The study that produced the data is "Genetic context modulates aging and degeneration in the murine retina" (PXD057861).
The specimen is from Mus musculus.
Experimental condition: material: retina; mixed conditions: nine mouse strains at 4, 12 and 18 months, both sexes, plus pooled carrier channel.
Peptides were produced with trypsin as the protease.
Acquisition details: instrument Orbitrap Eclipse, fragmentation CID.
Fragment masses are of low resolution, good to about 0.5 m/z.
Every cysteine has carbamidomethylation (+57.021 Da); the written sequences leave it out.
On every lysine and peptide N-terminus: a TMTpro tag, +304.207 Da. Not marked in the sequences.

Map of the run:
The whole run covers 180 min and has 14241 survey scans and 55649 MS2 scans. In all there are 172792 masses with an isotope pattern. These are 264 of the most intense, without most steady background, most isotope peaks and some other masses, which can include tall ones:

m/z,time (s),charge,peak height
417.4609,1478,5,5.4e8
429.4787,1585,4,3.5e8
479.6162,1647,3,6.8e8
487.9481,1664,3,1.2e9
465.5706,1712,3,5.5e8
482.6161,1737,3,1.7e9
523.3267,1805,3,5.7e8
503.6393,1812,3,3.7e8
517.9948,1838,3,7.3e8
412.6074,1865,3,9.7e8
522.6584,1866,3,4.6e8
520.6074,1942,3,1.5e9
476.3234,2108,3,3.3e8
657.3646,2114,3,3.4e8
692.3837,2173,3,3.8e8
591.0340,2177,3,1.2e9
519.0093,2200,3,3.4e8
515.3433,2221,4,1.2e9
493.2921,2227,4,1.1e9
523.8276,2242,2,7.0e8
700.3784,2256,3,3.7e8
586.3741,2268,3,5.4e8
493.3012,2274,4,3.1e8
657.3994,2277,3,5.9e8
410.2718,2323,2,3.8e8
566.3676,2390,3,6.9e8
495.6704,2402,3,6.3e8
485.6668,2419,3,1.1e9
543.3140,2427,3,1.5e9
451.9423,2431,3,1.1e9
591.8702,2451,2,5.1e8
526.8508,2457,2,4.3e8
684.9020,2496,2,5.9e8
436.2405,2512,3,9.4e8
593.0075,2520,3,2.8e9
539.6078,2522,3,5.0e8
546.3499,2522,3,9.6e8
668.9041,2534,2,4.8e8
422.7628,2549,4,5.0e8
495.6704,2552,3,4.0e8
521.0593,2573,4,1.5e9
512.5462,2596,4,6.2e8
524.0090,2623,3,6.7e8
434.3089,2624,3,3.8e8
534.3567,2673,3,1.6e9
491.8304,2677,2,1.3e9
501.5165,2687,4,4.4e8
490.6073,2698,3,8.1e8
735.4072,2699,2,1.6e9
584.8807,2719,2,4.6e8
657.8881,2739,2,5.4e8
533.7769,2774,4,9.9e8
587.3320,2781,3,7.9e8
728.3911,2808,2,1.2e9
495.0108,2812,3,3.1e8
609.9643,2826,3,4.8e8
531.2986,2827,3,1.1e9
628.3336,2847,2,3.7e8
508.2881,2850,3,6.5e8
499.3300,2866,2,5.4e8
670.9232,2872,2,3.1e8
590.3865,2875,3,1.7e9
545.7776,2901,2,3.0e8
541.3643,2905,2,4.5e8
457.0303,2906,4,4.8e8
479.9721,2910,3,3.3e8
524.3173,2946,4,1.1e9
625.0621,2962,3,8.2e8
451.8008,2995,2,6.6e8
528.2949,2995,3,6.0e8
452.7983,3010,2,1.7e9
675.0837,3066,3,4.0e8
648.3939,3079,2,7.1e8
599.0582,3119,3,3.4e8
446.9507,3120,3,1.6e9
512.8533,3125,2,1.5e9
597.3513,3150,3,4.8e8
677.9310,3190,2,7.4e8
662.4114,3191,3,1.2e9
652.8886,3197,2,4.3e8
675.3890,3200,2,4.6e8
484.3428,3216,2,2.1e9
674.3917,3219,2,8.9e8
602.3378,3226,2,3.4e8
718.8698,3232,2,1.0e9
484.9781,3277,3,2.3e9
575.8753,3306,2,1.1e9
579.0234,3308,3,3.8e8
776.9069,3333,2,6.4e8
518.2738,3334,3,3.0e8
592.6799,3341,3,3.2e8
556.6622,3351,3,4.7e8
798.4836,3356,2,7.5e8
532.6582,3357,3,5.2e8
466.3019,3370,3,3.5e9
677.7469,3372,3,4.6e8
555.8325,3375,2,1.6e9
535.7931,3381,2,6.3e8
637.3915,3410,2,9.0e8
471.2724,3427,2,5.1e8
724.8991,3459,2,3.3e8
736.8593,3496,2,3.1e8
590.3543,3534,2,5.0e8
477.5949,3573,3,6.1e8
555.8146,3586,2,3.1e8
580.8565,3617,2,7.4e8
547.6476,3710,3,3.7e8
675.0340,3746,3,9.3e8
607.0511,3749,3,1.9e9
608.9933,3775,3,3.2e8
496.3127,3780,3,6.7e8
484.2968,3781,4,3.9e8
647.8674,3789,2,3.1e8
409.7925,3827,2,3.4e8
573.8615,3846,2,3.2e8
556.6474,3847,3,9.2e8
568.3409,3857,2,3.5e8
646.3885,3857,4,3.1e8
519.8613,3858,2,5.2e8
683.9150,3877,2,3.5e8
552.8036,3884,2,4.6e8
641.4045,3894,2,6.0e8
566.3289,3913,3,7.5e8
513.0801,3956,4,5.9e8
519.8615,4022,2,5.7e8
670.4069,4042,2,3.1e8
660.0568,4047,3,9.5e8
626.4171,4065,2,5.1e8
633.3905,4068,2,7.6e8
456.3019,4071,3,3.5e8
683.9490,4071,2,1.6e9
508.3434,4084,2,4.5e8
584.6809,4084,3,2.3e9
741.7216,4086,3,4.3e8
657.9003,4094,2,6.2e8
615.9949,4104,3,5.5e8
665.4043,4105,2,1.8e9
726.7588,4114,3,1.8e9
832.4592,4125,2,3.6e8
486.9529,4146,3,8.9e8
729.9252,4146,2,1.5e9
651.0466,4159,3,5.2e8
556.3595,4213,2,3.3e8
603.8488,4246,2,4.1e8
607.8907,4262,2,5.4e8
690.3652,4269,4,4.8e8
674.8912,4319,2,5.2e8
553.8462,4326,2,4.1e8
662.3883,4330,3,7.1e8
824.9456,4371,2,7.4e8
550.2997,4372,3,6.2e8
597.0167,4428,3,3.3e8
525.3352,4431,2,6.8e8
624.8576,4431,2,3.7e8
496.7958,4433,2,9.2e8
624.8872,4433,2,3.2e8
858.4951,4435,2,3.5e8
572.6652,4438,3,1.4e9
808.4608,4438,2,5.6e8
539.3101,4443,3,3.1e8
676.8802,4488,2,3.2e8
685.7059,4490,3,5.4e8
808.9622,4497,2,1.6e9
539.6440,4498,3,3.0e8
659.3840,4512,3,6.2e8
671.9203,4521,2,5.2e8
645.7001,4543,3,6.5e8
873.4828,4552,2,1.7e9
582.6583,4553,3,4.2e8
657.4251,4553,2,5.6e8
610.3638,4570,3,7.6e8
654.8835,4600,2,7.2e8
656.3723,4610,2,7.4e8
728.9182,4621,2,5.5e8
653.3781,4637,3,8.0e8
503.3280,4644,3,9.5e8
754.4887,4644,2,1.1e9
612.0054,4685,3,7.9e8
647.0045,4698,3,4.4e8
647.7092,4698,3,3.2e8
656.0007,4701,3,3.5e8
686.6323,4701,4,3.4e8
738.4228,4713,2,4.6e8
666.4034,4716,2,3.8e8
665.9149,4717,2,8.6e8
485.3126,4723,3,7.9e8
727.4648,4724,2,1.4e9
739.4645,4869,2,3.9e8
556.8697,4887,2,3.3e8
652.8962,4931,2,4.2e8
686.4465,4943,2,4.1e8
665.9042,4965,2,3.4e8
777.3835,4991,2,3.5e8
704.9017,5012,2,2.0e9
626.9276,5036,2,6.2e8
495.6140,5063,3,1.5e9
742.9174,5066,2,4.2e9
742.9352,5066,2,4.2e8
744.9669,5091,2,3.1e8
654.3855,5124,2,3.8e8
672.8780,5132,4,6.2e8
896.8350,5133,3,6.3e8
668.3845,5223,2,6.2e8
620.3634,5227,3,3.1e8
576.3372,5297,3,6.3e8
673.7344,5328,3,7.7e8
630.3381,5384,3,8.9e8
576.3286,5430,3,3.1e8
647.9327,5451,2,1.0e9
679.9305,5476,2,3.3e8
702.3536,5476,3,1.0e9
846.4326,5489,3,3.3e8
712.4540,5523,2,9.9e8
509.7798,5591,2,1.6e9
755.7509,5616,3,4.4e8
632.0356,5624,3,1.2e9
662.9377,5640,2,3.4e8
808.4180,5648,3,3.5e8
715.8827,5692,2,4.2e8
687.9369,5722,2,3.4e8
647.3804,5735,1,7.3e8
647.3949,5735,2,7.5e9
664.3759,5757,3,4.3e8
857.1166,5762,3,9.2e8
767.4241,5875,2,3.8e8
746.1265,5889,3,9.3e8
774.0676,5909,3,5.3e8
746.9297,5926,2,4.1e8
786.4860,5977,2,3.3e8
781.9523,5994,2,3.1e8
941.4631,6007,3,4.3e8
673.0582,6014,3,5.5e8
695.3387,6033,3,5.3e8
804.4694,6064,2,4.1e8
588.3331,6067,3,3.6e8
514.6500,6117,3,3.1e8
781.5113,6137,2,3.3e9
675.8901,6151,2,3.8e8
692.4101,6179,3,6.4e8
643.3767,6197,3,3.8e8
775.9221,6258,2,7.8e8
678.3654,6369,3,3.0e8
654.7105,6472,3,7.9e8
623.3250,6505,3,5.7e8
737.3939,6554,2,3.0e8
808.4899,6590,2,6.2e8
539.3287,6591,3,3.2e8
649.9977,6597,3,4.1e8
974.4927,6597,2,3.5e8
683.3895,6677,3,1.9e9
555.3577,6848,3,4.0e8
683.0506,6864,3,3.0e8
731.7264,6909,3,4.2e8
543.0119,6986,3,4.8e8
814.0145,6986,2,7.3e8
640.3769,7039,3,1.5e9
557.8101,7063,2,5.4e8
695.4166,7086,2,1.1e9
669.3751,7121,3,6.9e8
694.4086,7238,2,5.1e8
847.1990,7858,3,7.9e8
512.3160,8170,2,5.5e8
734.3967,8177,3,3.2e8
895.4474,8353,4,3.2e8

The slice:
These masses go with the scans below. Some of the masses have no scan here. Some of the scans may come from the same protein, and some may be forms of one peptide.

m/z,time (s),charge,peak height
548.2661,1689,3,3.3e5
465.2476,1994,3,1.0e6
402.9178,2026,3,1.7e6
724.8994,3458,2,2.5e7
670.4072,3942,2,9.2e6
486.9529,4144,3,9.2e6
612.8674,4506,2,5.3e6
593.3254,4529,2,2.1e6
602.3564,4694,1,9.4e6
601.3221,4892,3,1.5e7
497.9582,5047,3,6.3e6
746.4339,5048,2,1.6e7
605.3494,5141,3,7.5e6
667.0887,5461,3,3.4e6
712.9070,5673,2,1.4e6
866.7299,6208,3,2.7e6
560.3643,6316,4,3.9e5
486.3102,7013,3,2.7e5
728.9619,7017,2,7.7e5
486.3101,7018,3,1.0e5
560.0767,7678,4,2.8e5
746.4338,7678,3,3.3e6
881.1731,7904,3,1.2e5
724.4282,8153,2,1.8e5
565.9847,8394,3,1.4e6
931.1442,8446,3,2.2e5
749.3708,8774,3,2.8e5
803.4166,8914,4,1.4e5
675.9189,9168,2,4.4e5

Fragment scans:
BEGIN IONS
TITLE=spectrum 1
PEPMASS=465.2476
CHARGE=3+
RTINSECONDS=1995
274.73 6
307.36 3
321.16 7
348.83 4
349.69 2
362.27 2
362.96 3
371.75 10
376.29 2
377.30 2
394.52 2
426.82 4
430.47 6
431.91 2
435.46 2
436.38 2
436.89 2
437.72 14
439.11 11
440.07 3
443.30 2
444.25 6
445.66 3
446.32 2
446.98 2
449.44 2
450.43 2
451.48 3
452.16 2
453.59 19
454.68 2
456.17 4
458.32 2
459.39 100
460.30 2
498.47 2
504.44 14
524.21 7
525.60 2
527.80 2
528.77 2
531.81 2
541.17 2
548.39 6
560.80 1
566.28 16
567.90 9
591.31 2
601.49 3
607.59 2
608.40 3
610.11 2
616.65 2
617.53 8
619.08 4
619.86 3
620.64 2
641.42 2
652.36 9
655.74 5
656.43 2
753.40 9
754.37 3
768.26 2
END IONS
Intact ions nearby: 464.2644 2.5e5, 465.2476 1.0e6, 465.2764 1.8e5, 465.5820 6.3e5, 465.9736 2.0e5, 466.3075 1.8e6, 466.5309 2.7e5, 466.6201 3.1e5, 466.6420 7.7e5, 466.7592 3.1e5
Possible identities: {"AQHTQWYR": "99%"}
Source protein: Rab11 family-interacting protein 5 (Rab11fip5, Q8R361)
Fragment assignments: [(371.75, "b4(2+)"), (459.39, "p-18(3+)"), (504.44, "b2"), (524.21, "y3"), (641.42, "b3"), (652.36, "y4"), (753.40, "y5"), (754.37, "y5 iso1")]

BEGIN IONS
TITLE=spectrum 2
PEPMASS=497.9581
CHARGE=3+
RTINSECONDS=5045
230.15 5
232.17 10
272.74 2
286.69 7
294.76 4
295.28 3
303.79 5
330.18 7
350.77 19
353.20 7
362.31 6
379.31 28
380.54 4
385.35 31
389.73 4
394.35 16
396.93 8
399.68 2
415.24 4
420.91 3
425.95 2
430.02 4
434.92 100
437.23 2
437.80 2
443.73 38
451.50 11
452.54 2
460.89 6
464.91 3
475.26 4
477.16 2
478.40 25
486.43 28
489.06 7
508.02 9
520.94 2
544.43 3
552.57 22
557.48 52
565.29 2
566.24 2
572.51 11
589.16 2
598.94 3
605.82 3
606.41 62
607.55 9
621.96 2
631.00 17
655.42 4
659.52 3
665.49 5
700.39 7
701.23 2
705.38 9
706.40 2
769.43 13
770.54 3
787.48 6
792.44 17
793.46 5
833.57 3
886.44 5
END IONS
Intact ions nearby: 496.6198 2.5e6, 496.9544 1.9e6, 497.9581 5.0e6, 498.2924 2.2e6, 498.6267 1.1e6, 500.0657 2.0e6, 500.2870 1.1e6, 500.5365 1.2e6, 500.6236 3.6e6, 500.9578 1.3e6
Possible identities: {"GPLQSVQVFGR": "99%"}
Source protein: Small ribosomal subunit protein uS9 (Rps16, P14131)
Fragment assignments: [(232.17, "y2"), (303.79, "y5(2+)"), (350.77, "b4(2+)"), (353.20, "y6(2+)"), (379.31, "y3"), (385.35, "b5-18(2+)"), (394.35, "b5(2+)"), (396.93, "y7(2+)"), (434.92, "b6-18(2+)"), (443.73, "b6(2+)"), (460.89, "y8(2+)"), (478.40, "y4"), (508.02, "b7(2+)"), (544.43, "a3"), (557.48, "b8(2+)"), (572.51, "b3"), (606.41, "y5"), (607.55, "y5 iso1"), (631.00, "b9(2+)"), (700.39, "b4"), (701.23, "b4 iso1"), (705.38, "y6"), (706.40, "y6 iso1"), (769.43, "b5-18"), (770.54, "b5-18 iso1"), (787.48, "b5"), (792.44, "y7"), (793.46, "y7 iso1"), (886.44, "b6")]

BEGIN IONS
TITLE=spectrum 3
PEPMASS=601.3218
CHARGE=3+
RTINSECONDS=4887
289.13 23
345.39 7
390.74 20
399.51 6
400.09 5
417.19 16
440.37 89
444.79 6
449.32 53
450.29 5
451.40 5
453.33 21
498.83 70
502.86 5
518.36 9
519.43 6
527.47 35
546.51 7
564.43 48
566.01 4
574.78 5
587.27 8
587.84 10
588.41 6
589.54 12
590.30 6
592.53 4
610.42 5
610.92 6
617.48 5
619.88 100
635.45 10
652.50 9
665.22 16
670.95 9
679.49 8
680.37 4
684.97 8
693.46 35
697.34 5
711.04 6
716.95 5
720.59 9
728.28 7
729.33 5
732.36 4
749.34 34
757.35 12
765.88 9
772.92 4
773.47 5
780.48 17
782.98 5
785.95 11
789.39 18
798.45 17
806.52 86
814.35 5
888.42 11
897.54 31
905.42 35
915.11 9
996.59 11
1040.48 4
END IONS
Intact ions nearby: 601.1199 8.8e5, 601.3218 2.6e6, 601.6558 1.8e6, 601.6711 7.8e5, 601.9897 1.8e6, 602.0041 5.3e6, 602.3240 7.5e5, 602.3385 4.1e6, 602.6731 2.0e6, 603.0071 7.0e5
Possible identities: {"FSSATVVGNAFQGGR": "99%"}
Source protein: Grifin (Grifin, Q9D1U0)
Fragment assignments: [(289.13, "y3"), (417.19, "y4"), (449.32, "b6(2+)"), (453.33, "y9(2+)"), (498.83, "b7(2+)"), (502.86, "y10(2+)"), (518.36, "b8-18(2+)"), (527.47, "b8(2+)"), (564.43, "y5"), (619.88, "b10(2+)"), (635.45, "y6"), (679.49, "b4-18"), (680.37, "b4-18 iso1"), (693.46, "b11(2+)"), (697.34, "b4"), (749.34, "y7"), (757.35, "b12(2+)"), (780.48, "b5-18"), (785.95, "b13(2+)"), (789.39, "y8-17"), (798.45, "b5"), (806.52, "y8"), (888.42, "y9-17"), (897.54, "b6"), (905.42, "y9"), (996.59, "b7")]

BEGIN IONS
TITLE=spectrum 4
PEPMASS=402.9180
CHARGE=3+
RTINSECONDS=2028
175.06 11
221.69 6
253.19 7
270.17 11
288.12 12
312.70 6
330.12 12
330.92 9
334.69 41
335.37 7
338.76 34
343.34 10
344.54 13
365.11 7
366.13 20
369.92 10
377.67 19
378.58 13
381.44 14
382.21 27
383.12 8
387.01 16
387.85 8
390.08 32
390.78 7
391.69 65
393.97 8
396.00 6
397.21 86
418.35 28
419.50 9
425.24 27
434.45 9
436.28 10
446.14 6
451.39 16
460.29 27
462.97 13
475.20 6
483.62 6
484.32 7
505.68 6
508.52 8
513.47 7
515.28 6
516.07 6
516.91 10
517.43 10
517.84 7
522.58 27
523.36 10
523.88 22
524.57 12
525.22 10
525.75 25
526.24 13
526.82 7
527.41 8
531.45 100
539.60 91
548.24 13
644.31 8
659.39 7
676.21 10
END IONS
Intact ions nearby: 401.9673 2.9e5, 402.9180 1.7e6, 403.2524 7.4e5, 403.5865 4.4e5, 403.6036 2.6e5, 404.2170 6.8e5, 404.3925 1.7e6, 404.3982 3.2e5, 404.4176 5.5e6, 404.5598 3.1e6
Possible identities: {"LLHNHLR": "99%"}
Source protein: CLIP-associating protein 2 (Clasp2, Q8BRT1)
Fragment assignments: [(175.06, "y1"), (270.17, "y4(2+) or y2-18"), (288.12, "y2"), (334.69, "b3(2+)"), (338.76, "y5(2+)"), (391.69, "b4(2+)"), (397.21, "p-18(3+)"), (418.35, "b1"), (419.50, "b1 iso1"), (425.24, "y3"), (460.29, "b5(2+)"), (513.47, "b2-18"), (516.91, "b6(2+)"), (531.45, "b2"), (539.60, "y4")]

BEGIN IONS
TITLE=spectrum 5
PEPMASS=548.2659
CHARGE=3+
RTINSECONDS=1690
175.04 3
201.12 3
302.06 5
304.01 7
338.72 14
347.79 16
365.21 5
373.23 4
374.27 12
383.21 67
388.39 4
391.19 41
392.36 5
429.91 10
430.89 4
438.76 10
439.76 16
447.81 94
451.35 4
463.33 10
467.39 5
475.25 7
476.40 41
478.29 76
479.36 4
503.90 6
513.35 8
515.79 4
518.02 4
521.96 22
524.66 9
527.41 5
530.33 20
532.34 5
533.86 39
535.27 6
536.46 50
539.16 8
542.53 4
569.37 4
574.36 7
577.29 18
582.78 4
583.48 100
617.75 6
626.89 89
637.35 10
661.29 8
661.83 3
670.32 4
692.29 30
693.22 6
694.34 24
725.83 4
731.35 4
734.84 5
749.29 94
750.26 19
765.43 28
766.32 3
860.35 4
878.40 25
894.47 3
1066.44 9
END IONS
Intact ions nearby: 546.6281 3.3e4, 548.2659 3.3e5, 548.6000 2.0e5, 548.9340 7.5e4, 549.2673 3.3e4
Possible identities: {"SASSGAEGDVSSER": "99%"}
Source protein: D-aminoacyl-tRNA deacylase 1 (Dtd1, Q9DD18)
Fragment assignments: [(175.04, "y1"), (304.01, "y2"), (347.79, "b5(2+)"), (373.23, "y3-18"), (383.21, "b6(2+)"), (391.19, "y3"), (438.76, "b7-18(2+)"), (439.76, "y8(2+)"), (447.81, "b7(2+)"), (463.33, "b2"), (475.25, "y9(2+)"), (476.40, "b8(2+)"), (478.29, "y4"), (479.36, "y4 iso1"), (503.90, "y10(2+)"), (524.66, "b9-18(2+)"), (532.34, "b3-18"), (533.86, "b9(2+)"), (574.36, "b10-18(2+)"), (577.29, "y5"), (583.48, "b10(2+)"), (626.89, "b11(2+)"), (637.35, "b4"), (661.29, "b12-18(2+)"), (670.32, "b12(2+)"), (692.29, "y6"), (693.22, "y6 iso1"), (694.34, "b5"), (725.83, "b13-18(2+)"), (731.35, "y7-18"), (734.84, "b13(2+)"), (749.29, "y7"), (750.26, "y7 iso1"), (765.43, "b6"), (766.32, "b6 iso1"), (860.35, "y8-18"), (878.40, "y8"), (894.47, "b7"), (1066.44, "b9")]

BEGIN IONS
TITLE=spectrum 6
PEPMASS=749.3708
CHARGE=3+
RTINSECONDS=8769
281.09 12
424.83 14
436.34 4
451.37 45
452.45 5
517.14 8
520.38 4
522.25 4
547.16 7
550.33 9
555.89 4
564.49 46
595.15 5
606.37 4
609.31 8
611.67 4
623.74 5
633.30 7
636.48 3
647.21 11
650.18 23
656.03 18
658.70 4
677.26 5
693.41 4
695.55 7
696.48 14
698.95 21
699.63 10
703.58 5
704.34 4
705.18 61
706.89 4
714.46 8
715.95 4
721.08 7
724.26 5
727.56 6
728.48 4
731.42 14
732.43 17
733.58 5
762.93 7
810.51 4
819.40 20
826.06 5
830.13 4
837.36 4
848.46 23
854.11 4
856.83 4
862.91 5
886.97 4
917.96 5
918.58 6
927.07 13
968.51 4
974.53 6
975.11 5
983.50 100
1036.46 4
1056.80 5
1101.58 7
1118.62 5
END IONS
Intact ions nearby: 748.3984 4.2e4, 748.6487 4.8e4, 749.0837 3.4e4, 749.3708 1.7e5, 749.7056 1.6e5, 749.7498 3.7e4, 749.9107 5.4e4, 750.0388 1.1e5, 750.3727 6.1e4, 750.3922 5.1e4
Possible identities: {"MNPNSPSITYDISQLFD": "99%"}
Source protein: Enhancer of rudimentary homolog (Erh, P84089)
Fragment assignments: [(281.09, "y2"), (424.83, "b5(2+)"), (436.34, "b1"), (522.25, "y4"), (550.33, "b2"), (564.49, "b8-18(2+)"), (609.31, "y5"), (696.48, "b10-18(2+)"), (705.18, "b10(2+)"), (762.93, "b11(2+)"), (819.40, "b12(2+) or y7-18"), (837.36, "y7"), (848.46, "b5"), (862.91, "b13(2+)"), (927.07, "b14(2+)"), (983.50, "b15(2+)"), (1101.58, "y9")]

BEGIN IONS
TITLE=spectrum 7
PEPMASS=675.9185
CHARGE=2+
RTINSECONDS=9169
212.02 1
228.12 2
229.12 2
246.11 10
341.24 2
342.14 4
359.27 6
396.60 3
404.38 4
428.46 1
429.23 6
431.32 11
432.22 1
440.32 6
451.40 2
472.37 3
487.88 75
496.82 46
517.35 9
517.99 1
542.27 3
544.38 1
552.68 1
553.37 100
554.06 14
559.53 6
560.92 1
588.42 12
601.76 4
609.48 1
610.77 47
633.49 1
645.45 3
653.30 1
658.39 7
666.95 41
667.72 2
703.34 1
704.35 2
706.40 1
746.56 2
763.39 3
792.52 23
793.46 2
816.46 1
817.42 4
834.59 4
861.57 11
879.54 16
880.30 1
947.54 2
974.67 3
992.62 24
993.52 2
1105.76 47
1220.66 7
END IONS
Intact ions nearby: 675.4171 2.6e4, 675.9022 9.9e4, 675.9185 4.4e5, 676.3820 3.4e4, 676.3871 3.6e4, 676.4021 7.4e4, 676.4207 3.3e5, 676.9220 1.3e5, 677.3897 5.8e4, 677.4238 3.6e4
Possible identities: {"VIAGFSLLNL": "99%"}
Source protein: Synaptic vesicle membrane protein VAT-1 homolog-like (Vat1l, Q80TB8)
Fragment assignments: [(228.12, "y2-18"), (229.12, "y2-17"), (246.11, "y2"), (341.24, "y3-18"), (342.14, "y3-17"), (359.27, "y3"), (404.38, "b1"), (472.37, "y4"), (517.35, "b2"), (542.27, "y5-17"), (588.42, "b3"), (645.45, "b4"), (666.95, "p-18(2+)"), (746.56, "y7-17"), (763.39, "y7"), (792.52, "b5"), (793.46, "b5 iso1"), (816.46, "y8-18"), (817.42, "y8-17"), (834.59, "y8"), (861.57, "b6-18"), (879.54, "b6"), (947.54, "y9"), (974.67, "b7-18"), (992.62, "b7"), (993.52, "b7 iso1"), (1105.76, "b8")]

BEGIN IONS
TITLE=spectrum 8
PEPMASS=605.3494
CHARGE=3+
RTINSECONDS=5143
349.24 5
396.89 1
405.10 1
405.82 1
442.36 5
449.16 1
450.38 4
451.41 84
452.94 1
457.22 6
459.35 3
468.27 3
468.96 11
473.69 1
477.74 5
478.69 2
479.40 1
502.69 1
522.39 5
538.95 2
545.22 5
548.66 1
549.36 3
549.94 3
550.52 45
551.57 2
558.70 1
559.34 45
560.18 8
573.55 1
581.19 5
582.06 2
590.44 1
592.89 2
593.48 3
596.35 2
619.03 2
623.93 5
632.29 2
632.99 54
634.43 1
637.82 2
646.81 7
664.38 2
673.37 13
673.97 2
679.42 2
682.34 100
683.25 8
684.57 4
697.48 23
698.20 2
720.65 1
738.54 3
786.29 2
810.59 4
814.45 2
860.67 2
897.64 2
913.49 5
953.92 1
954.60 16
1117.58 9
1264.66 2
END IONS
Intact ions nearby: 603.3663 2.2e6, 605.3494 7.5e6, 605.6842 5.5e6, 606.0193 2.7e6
Possible identities: {"YITQSGYFVK": "99%"}
Source protein: ADP-ribosylhydrolase ARH1 (Adprh, P54923)
Fragment assignments: [(349.24, "y3(2+)"), (451.41, "y1"), (459.35, "y5(2+)"), (468.27, "b1"), (468.96, "b6-18(2+)"), (477.74, "b6(2+)"), (550.52, "y2"), (551.57, "y2 iso1"), (559.34, "b7(2+)"), (623.93, "b8-18(2+)"), (632.99, "b8(2+)"), (673.37, "b9-18(2+)"), (679.42, "y3-18"), (682.34, "b9(2+) or b3"), (697.48, "y3"), (810.59, "b4"), (860.67, "y4"), (897.64, "b5"), (954.60, "b6"), (1117.58, "b7")]

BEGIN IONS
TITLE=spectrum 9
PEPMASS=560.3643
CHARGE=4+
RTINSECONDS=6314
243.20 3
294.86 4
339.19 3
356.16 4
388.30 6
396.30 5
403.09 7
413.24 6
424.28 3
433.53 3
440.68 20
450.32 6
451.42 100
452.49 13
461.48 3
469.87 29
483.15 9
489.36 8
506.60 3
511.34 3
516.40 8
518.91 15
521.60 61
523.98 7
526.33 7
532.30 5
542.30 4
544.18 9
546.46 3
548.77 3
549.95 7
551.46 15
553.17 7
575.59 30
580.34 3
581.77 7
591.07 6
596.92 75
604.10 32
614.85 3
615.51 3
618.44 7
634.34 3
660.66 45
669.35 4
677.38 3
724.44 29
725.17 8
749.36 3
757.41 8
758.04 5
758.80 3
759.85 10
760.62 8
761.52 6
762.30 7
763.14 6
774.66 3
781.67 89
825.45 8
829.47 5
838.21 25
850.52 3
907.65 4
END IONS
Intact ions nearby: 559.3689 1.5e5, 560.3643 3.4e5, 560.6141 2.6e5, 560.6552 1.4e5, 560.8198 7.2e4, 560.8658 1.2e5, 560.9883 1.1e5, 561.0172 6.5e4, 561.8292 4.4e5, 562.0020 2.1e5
Possible identities: {"KEGLLGLQNLLK": "99%"}
Source protein: CLIP-associating protein 2 (Clasp2, Q8BRT1) (or a close relative)
Fragment assignments: [(451.42, "y1"), (452.49, "y1 iso1"), (518.91, "b4(2+)"), (575.59, "b5(2+)"), (604.10, "b6(2+)"), (660.66, "b7(2+)"), (677.38, "y3"), (724.44, "b8(2+)"), (781.67, "b9(2+)"), (838.21, "b10(2+)")]

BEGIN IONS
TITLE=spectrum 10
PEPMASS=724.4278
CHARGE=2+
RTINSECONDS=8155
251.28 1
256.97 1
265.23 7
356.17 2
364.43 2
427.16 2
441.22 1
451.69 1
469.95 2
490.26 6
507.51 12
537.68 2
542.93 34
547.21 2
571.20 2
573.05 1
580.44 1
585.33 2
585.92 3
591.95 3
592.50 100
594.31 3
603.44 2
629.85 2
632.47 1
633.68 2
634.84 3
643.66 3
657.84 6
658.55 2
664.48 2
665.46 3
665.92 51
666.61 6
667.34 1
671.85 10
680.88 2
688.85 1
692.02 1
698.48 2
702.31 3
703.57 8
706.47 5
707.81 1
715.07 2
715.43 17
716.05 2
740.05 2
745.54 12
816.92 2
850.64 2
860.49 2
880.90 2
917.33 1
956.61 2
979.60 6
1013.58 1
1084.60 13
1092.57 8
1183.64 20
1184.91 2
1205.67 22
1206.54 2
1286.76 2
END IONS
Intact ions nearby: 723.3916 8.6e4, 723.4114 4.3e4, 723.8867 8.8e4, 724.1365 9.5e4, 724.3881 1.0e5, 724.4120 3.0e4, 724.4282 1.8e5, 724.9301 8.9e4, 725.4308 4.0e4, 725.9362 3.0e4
Possible identities: {"VIDLPGGGAVFV": "99%"}
Source protein: Fructosamine-3-kinase (Fn3k, Q9ER35)
Fragment assignments: [(265.23, "y2"), (703.57, "y8"), (715.43, "p-18(2+)"), (745.54, "b4"), (956.61, "b7"), (1084.60, "b9"), (1183.64, "b10")]

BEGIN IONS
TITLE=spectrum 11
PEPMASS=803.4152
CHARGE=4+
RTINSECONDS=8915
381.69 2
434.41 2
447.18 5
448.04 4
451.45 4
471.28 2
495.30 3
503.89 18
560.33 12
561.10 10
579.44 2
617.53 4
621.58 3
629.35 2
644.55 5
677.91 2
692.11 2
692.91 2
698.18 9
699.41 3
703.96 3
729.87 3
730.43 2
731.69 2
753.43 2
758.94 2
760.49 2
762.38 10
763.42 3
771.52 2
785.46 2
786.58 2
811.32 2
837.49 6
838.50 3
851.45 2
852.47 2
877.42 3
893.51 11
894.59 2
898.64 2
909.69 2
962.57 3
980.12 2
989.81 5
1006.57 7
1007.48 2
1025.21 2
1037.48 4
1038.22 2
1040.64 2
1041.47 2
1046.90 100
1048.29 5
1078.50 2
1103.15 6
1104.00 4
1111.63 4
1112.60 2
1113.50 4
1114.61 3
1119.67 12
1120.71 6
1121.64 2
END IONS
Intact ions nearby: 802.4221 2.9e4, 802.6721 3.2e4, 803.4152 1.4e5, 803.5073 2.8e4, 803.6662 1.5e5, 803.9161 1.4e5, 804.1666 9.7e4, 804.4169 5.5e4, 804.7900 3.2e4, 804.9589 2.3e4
Possible identities: {"ETLNMLLPEIMPGLIQGYDNSESSVR": "90%"}
Source protein: CLIP-associating protein 2 (Clasp2, Q8BRT1)
Fragment assignments: [(503.89, "b6(2+)"), (560.33, "y5-17 or b7(2+)"), (762.38, "b4"), (763.42, "b4 iso1"), (893.51, "b5 or y8"), (1006.57, "b6"), (1007.48, "b6 iso1"), (1046.90, "y19(2+)"), (1103.15, "y20(2+)"), (1113.50, "y10"), (1114.61, "y10 iso1"), (1119.67, "b7"), (1120.71, "b7 iso1")]

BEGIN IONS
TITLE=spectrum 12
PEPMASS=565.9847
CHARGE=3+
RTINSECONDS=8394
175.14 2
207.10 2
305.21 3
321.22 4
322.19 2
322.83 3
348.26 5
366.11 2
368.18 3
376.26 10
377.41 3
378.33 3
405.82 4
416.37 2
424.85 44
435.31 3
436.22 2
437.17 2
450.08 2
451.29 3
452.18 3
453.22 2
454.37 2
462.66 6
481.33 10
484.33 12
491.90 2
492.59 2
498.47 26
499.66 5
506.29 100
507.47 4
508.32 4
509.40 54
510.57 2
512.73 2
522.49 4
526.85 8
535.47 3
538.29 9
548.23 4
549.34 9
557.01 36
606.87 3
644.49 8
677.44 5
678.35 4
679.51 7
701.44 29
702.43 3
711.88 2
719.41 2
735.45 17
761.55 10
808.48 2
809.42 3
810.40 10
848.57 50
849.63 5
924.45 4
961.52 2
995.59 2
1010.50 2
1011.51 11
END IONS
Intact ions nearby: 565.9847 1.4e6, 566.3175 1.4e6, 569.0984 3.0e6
Possible identities: {"LMWLFGCPLVR": "99%"}
Source protein: Phosphoribosylformylglycinamidine synthase (Pfas, Q5SUR0)
Fragment assignments: [(175.14, "y1"), (322.83, "y5(2+)"), (424.85, "y7(2+)"), (481.33, "y8(2+)"), (484.33, "y4"), (498.47, "b5(2+)"), (526.85, "b6(2+)"), (549.34, "b2"), (606.87, "b7(2+)"), (644.49, "y5"), (701.44, "y6"), (702.43, "y6 iso1"), (735.45, "b3"), (761.55, "b10(2+)"), (848.57, "b4 or y7"), (961.52, "y8"), (995.59, "b5")]

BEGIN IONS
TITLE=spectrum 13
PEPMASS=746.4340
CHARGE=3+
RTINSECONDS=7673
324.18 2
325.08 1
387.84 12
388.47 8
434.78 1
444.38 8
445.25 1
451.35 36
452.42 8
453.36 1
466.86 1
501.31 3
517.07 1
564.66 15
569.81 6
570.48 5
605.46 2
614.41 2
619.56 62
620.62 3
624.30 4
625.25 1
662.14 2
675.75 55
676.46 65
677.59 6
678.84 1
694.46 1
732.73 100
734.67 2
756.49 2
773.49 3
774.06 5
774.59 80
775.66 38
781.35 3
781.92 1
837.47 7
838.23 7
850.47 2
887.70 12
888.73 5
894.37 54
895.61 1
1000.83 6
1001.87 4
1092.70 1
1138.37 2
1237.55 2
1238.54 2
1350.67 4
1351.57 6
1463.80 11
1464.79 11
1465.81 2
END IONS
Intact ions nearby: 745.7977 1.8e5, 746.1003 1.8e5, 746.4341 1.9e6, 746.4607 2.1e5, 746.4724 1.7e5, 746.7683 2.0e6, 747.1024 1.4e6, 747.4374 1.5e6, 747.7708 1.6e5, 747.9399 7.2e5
Possible identities: {"FGDPECQVILPLLK": "99%"}
Source protein: Trifunctional purine biosynthetic protein adenosine-3 (Gart, Q64737)
Fragment assignments: [(387.84, "y4(2+)"), (444.38, "y5(2+)"), (451.35, "y1"), (564.66, "y2"), (569.81, "b7(2+)"), (605.46, "y8-18(2+)"), (619.56, "b8(2+)"), (624.30, "b3"), (625.25, "b3 iso1"), (675.75, "b9(2+)"), (732.73, "b10(2+)"), (774.59, "y4"), (775.66, "y4 iso1"), (837.47, "b12(2+)"), (850.47, "b5"), (887.70, "y5"), (888.73, "y5 iso1"), (894.37, "b13(2+)"), (1000.83, "y6"), (1001.87, "y6 iso1"), (1350.67, "b9"), (1463.80, "b10"), (1464.79, "b10 iso1")]

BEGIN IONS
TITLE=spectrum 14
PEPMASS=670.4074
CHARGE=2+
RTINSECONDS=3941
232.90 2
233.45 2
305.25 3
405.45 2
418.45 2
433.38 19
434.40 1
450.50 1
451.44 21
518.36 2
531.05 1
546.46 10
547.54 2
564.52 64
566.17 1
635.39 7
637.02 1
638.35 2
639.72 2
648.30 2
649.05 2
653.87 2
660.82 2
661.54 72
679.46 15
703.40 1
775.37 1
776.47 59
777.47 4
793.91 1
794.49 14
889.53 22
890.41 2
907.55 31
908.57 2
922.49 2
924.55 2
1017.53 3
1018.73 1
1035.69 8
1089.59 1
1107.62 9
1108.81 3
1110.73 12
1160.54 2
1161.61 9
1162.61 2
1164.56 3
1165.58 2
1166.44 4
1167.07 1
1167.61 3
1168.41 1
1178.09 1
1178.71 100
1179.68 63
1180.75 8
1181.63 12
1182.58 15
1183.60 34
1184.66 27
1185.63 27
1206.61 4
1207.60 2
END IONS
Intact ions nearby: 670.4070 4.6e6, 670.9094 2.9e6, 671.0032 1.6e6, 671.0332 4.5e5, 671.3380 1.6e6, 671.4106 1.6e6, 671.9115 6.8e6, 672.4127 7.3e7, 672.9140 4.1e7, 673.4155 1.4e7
Possible identities: no peptide assigned

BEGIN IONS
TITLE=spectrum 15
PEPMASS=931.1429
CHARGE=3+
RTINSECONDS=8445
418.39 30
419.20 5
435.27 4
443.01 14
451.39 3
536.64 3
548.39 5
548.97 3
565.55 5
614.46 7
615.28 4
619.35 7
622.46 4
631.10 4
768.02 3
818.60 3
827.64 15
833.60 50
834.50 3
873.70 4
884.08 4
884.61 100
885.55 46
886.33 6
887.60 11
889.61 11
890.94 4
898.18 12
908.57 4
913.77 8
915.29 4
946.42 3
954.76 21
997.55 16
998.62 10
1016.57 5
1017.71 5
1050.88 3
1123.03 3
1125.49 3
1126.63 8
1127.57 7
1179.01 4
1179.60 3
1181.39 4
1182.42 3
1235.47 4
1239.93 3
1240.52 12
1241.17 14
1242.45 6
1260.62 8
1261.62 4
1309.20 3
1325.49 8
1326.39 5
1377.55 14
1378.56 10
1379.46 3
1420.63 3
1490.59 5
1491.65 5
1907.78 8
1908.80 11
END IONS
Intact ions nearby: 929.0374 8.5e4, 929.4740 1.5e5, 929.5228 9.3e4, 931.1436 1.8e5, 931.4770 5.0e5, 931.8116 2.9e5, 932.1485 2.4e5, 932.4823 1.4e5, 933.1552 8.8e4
Possible identities: {"IPVCIEDECNMELPPAALLFR": "99%"}
Source protein: Constitutive coactivator of PPAR-gamma-like protein 2 (Fam120c, Q8C3F2)
Fragment assignments: [(418.39, "b1"), (419.20, "b1 iso1"), (435.27, "y3"), (443.01, "y8(2+)"), (548.39, "y4"), (614.46, "b3"), (619.35, "y5"), (768.02, "b10(2+)"), (833.60, "b11(2+)"), (884.61, "y8"), (885.55, "y8 iso1"), (887.60, "b5"), (898.18, "b12(2+)"), (954.76, "b13(2+)"), (997.55, "y9"), (998.62, "y9 iso1"), (1016.57, "b6"), (1126.63, "y10"), (1127.57, "y10 iso1"), (1240.52, "y11-17"), (1260.62, "b8"), (1261.62, "b8 iso1"), (1309.20, "b20(2+)"), (1420.63, "b9"), (1907.78, "b13"), (1908.80, "b13 iso1")]

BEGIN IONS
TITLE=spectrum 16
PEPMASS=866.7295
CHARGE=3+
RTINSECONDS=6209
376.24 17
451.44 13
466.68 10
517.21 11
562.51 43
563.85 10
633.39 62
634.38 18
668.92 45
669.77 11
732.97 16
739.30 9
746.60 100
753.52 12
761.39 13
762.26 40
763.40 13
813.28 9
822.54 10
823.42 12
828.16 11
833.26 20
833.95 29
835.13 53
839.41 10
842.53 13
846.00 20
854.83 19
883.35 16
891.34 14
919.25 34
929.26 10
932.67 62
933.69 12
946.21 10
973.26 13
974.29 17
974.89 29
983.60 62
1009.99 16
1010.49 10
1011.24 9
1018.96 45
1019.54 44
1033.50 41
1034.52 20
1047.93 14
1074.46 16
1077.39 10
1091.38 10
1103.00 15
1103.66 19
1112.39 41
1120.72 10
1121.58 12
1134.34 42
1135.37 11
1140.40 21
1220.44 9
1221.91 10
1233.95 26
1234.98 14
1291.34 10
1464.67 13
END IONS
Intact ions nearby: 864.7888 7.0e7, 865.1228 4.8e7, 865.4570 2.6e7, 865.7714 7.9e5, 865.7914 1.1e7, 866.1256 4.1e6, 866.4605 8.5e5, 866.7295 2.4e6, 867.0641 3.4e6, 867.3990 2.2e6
Possible identities: {"NLTLWTSDTQGDEAEAGEGGEN": "99%"}
Source protein: 14-3-3 protein zeta/delta (Ywhaz, P63101)
Fragment assignments: [(376.24, "y4"), (562.51, "y6"), (633.39, "y7 or b3"), (668.92, "b9(2+)"), (746.60, "b4"), (761.39, "b11(2+)"), (762.26, "y8"), (763.40, "y8 iso1"), (833.26, "y9"), (883.35, "b13(2+)"), (919.25, "b14(2+)"), (932.67, "b5"), (933.69, "b5 iso1"), (983.60, "b15(2+)"), (1009.99, "b16-18(2+)"), (1018.96, "b16(2+)"), (1033.50, "b6"), (1034.52, "b6 iso1"), (1047.93, "b17(2+)"), (1077.39, "y11"), (1112.39, "b18(2+)"), (1120.72, "b7"), (1134.34, "y12"), (1135.37, "y12 iso1"), (1140.40, "b19(2+)"), (1233.95, "b21(2+)"), (1464.67, "b10")]

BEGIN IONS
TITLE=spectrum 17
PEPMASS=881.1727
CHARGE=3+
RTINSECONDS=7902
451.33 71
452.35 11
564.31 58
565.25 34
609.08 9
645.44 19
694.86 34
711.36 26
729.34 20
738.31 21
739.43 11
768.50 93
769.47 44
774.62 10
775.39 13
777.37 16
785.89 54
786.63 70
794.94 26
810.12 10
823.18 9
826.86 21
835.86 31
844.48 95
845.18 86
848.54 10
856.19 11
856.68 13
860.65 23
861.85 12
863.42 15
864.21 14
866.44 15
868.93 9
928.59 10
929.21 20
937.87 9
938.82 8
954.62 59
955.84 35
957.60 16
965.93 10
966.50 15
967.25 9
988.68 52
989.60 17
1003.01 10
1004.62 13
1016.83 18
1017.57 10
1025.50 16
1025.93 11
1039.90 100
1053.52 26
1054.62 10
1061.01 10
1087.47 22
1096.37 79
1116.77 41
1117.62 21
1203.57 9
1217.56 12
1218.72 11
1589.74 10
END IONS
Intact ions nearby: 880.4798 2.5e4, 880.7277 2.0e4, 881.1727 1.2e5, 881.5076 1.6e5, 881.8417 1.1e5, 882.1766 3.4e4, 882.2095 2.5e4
Possible identities: {"NLIETIQTNGSLVAN(deam)GFLK": "90%"}
Source protein: Trifunctional purine biosynthetic protein adenosine-3 (Gart, Q64737)
Fragment assignments: [(451.33, "y1"), (452.35, "y1 iso1"), (564.31, "y2"), (645.44, "b3"), (694.86, "b10(2+)"), (711.36, "y3"), (738.31, "b11(2+)"), (768.50, "y4"), (769.47, "y4 iso1"), (774.62, "b4"), (785.89, "b12-18(2+)"), (794.94, "b12(2+)"), (844.48, "b13(2+)"), (866.44, "y5-17"), (928.59, "b15-18(2+)"), (937.87, "b15(2+)"), (954.62, "y6"), (966.50, "b16(2+)"), (988.68, "b6"), (989.60, "b6 iso1"), (1039.90, "b17(2+)"), (1053.52, "y7"), (1054.62, "y7 iso1"), (1096.37, "b18(2+)"), (1116.77, "b7"), (1117.62, "b7 iso1"), (1217.56, "b8"), (1218.72, "b8 iso1")]

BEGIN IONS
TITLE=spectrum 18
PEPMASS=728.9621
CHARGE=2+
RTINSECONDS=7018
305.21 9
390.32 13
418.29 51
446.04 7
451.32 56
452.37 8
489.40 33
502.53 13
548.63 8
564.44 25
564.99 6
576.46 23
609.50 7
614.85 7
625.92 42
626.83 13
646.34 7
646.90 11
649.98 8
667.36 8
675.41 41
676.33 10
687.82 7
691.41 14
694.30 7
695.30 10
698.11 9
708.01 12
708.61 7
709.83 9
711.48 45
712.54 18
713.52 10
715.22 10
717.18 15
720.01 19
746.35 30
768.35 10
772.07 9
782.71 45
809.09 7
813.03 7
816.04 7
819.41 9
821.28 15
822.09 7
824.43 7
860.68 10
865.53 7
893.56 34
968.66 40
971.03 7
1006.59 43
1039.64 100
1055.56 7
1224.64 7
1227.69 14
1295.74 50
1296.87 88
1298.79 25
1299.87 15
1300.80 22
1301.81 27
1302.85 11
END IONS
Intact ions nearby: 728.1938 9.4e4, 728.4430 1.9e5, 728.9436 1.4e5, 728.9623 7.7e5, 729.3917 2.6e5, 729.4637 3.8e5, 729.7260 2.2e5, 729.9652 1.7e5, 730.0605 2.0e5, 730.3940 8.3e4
Possible identities: {"IAWAFLK": "99%"}
Source protein: Jouberin (Ahi1, E9QP54)
Fragment assignments: [(390.32, "a1"), (418.29, "b1"), (451.32, "y1"), (452.37, "y1 iso1"), (489.40, "b2"), (564.44, "y2"), (675.41, "b3"), (676.33, "b3 iso1"), (711.48, "y3"), (712.54, "y3 iso1"), (720.01, "p-18(2+)"), (746.35, "b4"), (782.71, "y4"), (865.53, "a5"), (893.56, "b5"), (968.66, "y5"), (1006.59, "b6"), (1039.64, "y6")]

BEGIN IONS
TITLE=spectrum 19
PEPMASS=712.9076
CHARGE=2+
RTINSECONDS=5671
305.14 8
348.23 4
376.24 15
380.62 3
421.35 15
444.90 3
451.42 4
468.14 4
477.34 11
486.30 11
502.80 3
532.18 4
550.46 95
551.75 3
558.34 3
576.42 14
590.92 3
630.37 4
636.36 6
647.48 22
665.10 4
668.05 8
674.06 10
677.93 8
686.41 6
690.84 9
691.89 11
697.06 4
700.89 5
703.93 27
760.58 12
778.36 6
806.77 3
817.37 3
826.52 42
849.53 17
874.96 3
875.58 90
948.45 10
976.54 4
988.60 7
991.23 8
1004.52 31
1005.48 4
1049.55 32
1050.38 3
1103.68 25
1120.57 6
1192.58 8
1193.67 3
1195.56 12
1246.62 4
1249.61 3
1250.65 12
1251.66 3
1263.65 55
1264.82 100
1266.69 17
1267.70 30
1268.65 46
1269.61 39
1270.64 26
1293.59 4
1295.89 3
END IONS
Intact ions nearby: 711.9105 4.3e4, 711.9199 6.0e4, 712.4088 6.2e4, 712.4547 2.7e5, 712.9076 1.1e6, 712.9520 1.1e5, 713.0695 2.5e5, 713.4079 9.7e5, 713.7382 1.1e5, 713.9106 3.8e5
Possible identities: {"ATVALDEVFR": "99%"}
Source protein: Rab11 family-interacting protein 5 (Rab11fip5, Q8R361)
Fragment assignments: [(305.14, "y2-17"), (348.23, "a1"), (376.24, "b1"), (421.35, "y3"), (477.34, "b2"), (550.46, "y4"), (558.34, "b3-18"), (576.42, "b3"), (647.48, "b4"), (703.93, "p-18(2+)"), (760.58, "b5"), (778.36, "y6"), (849.53, "y7"), (875.58, "b6"), (948.45, "y8"), (1004.52, "b7"), (1005.48, "b7 iso1"), (1049.55, "y9"), (1050.38, "y9 iso1"), (1103.68, "b8"), (1250.65, "b9"), (1251.66, "b9 iso1")]

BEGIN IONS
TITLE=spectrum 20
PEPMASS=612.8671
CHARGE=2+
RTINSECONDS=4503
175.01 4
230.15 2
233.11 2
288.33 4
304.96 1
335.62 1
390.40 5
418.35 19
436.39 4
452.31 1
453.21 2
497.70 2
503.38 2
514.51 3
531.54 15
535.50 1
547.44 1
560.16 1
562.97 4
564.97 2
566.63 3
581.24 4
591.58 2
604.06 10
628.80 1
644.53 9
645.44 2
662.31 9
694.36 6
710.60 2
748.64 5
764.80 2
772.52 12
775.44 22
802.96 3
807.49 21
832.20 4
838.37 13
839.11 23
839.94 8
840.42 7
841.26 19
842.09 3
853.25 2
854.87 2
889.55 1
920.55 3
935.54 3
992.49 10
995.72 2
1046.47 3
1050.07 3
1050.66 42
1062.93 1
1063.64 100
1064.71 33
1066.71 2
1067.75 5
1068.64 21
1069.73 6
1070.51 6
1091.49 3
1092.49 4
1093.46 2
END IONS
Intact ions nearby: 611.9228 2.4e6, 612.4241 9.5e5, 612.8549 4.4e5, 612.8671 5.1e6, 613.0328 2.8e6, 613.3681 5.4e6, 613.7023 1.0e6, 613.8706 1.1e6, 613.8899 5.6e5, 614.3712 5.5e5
Possible identities: {"ILIQYDR": "99%"}
Source protein: Small ribosomal subunit protein uS9 (Rps16, P14131)
Fragment assignments: [(390.40, "a1"), (418.35, "b1"), (453.21, "y3"), (531.54, "b2"), (581.24, "y4"), (604.06, "p-18(2+)"), (644.53, "b3"), (645.44, "b3 iso1"), (694.36, "y5"), (772.52, "b4"), (807.49, "y6"), (935.54, "b5"), (1050.66, "b6")]

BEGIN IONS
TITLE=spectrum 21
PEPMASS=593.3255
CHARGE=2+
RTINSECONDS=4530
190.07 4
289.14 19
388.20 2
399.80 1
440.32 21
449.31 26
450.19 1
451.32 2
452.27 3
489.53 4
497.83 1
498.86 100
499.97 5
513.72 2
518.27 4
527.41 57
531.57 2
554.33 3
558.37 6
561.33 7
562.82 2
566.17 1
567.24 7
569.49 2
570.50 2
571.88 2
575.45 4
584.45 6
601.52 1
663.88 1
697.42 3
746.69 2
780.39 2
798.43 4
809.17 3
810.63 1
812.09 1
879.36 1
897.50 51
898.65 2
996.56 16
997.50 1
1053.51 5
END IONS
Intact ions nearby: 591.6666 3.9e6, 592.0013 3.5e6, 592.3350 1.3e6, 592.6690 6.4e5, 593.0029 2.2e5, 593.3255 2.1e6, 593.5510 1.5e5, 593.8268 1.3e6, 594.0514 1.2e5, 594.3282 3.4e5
Relative to scan 3, this peptide measures about 616.31 Da lighter. Recurring here: that scan's b4, b5, b6 and b7. Shifted by that mass: that scan's y8 to 190.07 (y2 here), y9 to 289.14 (y3 here).
Possible identities: {"FSSATVVGN": "99%"}
Source protein: Grifin (Grifin, Q9D1U0)
Fragment assignments: [(190.07, "y2"), (289.14, "y3"), (388.20, "y4"), (452.27, "b1"), (584.45, "p-18(2+)"), (697.42, "b4"), (780.39, "b5-18"), (798.43, "b5"), (897.50, "b6"), (898.65, "b6 iso1"), (996.56, "b7"), (997.50, "b7 iso1"), (1053.51, "b8")]

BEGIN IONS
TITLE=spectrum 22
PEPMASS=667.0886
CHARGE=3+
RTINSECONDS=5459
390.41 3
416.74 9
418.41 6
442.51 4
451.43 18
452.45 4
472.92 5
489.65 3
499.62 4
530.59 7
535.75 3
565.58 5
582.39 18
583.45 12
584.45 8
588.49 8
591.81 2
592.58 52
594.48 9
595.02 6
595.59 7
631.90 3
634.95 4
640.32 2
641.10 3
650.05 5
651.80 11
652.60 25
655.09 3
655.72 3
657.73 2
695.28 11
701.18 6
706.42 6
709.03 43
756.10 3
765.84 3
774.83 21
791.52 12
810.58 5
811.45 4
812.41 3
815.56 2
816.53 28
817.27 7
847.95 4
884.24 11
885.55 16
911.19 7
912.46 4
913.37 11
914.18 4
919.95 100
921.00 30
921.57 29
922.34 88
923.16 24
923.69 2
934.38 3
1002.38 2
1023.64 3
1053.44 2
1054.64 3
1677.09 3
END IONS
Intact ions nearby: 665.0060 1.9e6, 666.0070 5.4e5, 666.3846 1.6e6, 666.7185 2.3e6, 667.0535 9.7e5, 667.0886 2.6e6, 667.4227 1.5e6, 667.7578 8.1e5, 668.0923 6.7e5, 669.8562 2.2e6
Possible identities: {"LAVLDWNKK": "99%"}
Source protein: Thialysine N-epsilon-acetyltransferase (Sat2, Q6P8J2)
Fragment assignments: [(390.41, "a1"), (418.41, "b1"), (442.51, "y2(2+)"), (451.43, "y1"), (452.45, "y1 iso1"), (499.62, "y3(2+)"), (588.49, "b3"), (592.58, "y4(2+)"), (650.05, "y5(2+)"), (706.42, "y6(2+)"), (756.10, "y7(2+)"), (774.83, "b8(2+)"), (791.52, "y8(2+)"), (816.53, "b5")]

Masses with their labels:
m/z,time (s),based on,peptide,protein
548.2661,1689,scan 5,SASSGAEGDVSSER,Dtd1
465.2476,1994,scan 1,AQHTQWYR,Rab11fip5
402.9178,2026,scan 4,LLHNHLR,Clasp2
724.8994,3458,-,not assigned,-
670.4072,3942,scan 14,not assigned,-
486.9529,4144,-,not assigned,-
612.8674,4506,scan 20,ILIQYDR,Rps16
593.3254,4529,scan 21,FSSATVVGN,Grifin
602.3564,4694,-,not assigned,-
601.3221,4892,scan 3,FSSATVVGNAFQGGR,Grifin
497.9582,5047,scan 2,GPLQSVQVFGR,Rps16
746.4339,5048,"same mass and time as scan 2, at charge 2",GPLQSVQVFGR,Rps16
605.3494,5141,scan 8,YITQSGYFVK,Adprh
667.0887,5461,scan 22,LAVLDWNKK,Sat2
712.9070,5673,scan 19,ATVALDEVFR,Rab11fip5
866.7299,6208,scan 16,NLTLWTSDTQGDEAEAGEGGEN,Ywhaz
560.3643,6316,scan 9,KEGLLGLQNLLK,Clasp2 (or a close relative)
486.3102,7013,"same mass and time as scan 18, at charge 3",IAWAFLK,Ahi1
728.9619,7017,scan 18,IAWAFLK,Ahi1
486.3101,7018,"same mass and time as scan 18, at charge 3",IAWAFLK,Ahi1
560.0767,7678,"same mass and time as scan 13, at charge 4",FGDPECQVILPLLK,Gart
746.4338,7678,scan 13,FGDPECQVILPLLK,Gart
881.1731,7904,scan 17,NLIETIQTNGSLVAN(deam)GFLK,Gart
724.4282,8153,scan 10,VIDLPGGGAVFV,Fn3k
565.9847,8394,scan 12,LMWLFGCPLVR,Pfas
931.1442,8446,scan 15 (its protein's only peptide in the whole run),IPVCIEDECNMELPPAALLFR,Fam120c (rests on one peptide)
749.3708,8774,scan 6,MNPNSPSITYDISQLFD,Erh
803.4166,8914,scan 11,ETLNMLLPEIMPGLIQGYDNSESSVR,Clasp2
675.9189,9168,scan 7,VIAGFSLLNL,Vat1l

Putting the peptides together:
- Scans 1 and 19: 2 peptides of Rab11 family-interacting protein 5 (Rab11fip5, Q8R361). These scans cover residues 127-136 and 140-147 of its 645 residues.
- Scans 2 and 20: 2 peptides of Small ribosomal subunit protein uS9 (Rps16, P14131). These scans cover residues 5-15 and 111-117 of its 146 residues.
- Scans 3 and 21: 2 peptides of Grifin (Grifin, Q9D1U0). These scans cover residues 51-65 of its 144 residues.
- Scans 4, 9 and 11: 3 peptides of CLIP-associating protein 2 (Clasp2, Q8BRT1). These scans cover residues 664-675, 866-872 and 1204-1229 of its 1286 residues. 1 of the peptides could also come from a close relative.
- Scans 13 and 17: 2 peptides of Trifunctional purine biosynthetic protein adenosine-3 (Gart, Q64737). These scans cover residues 293-306 and 780-798 of its 1010 residues.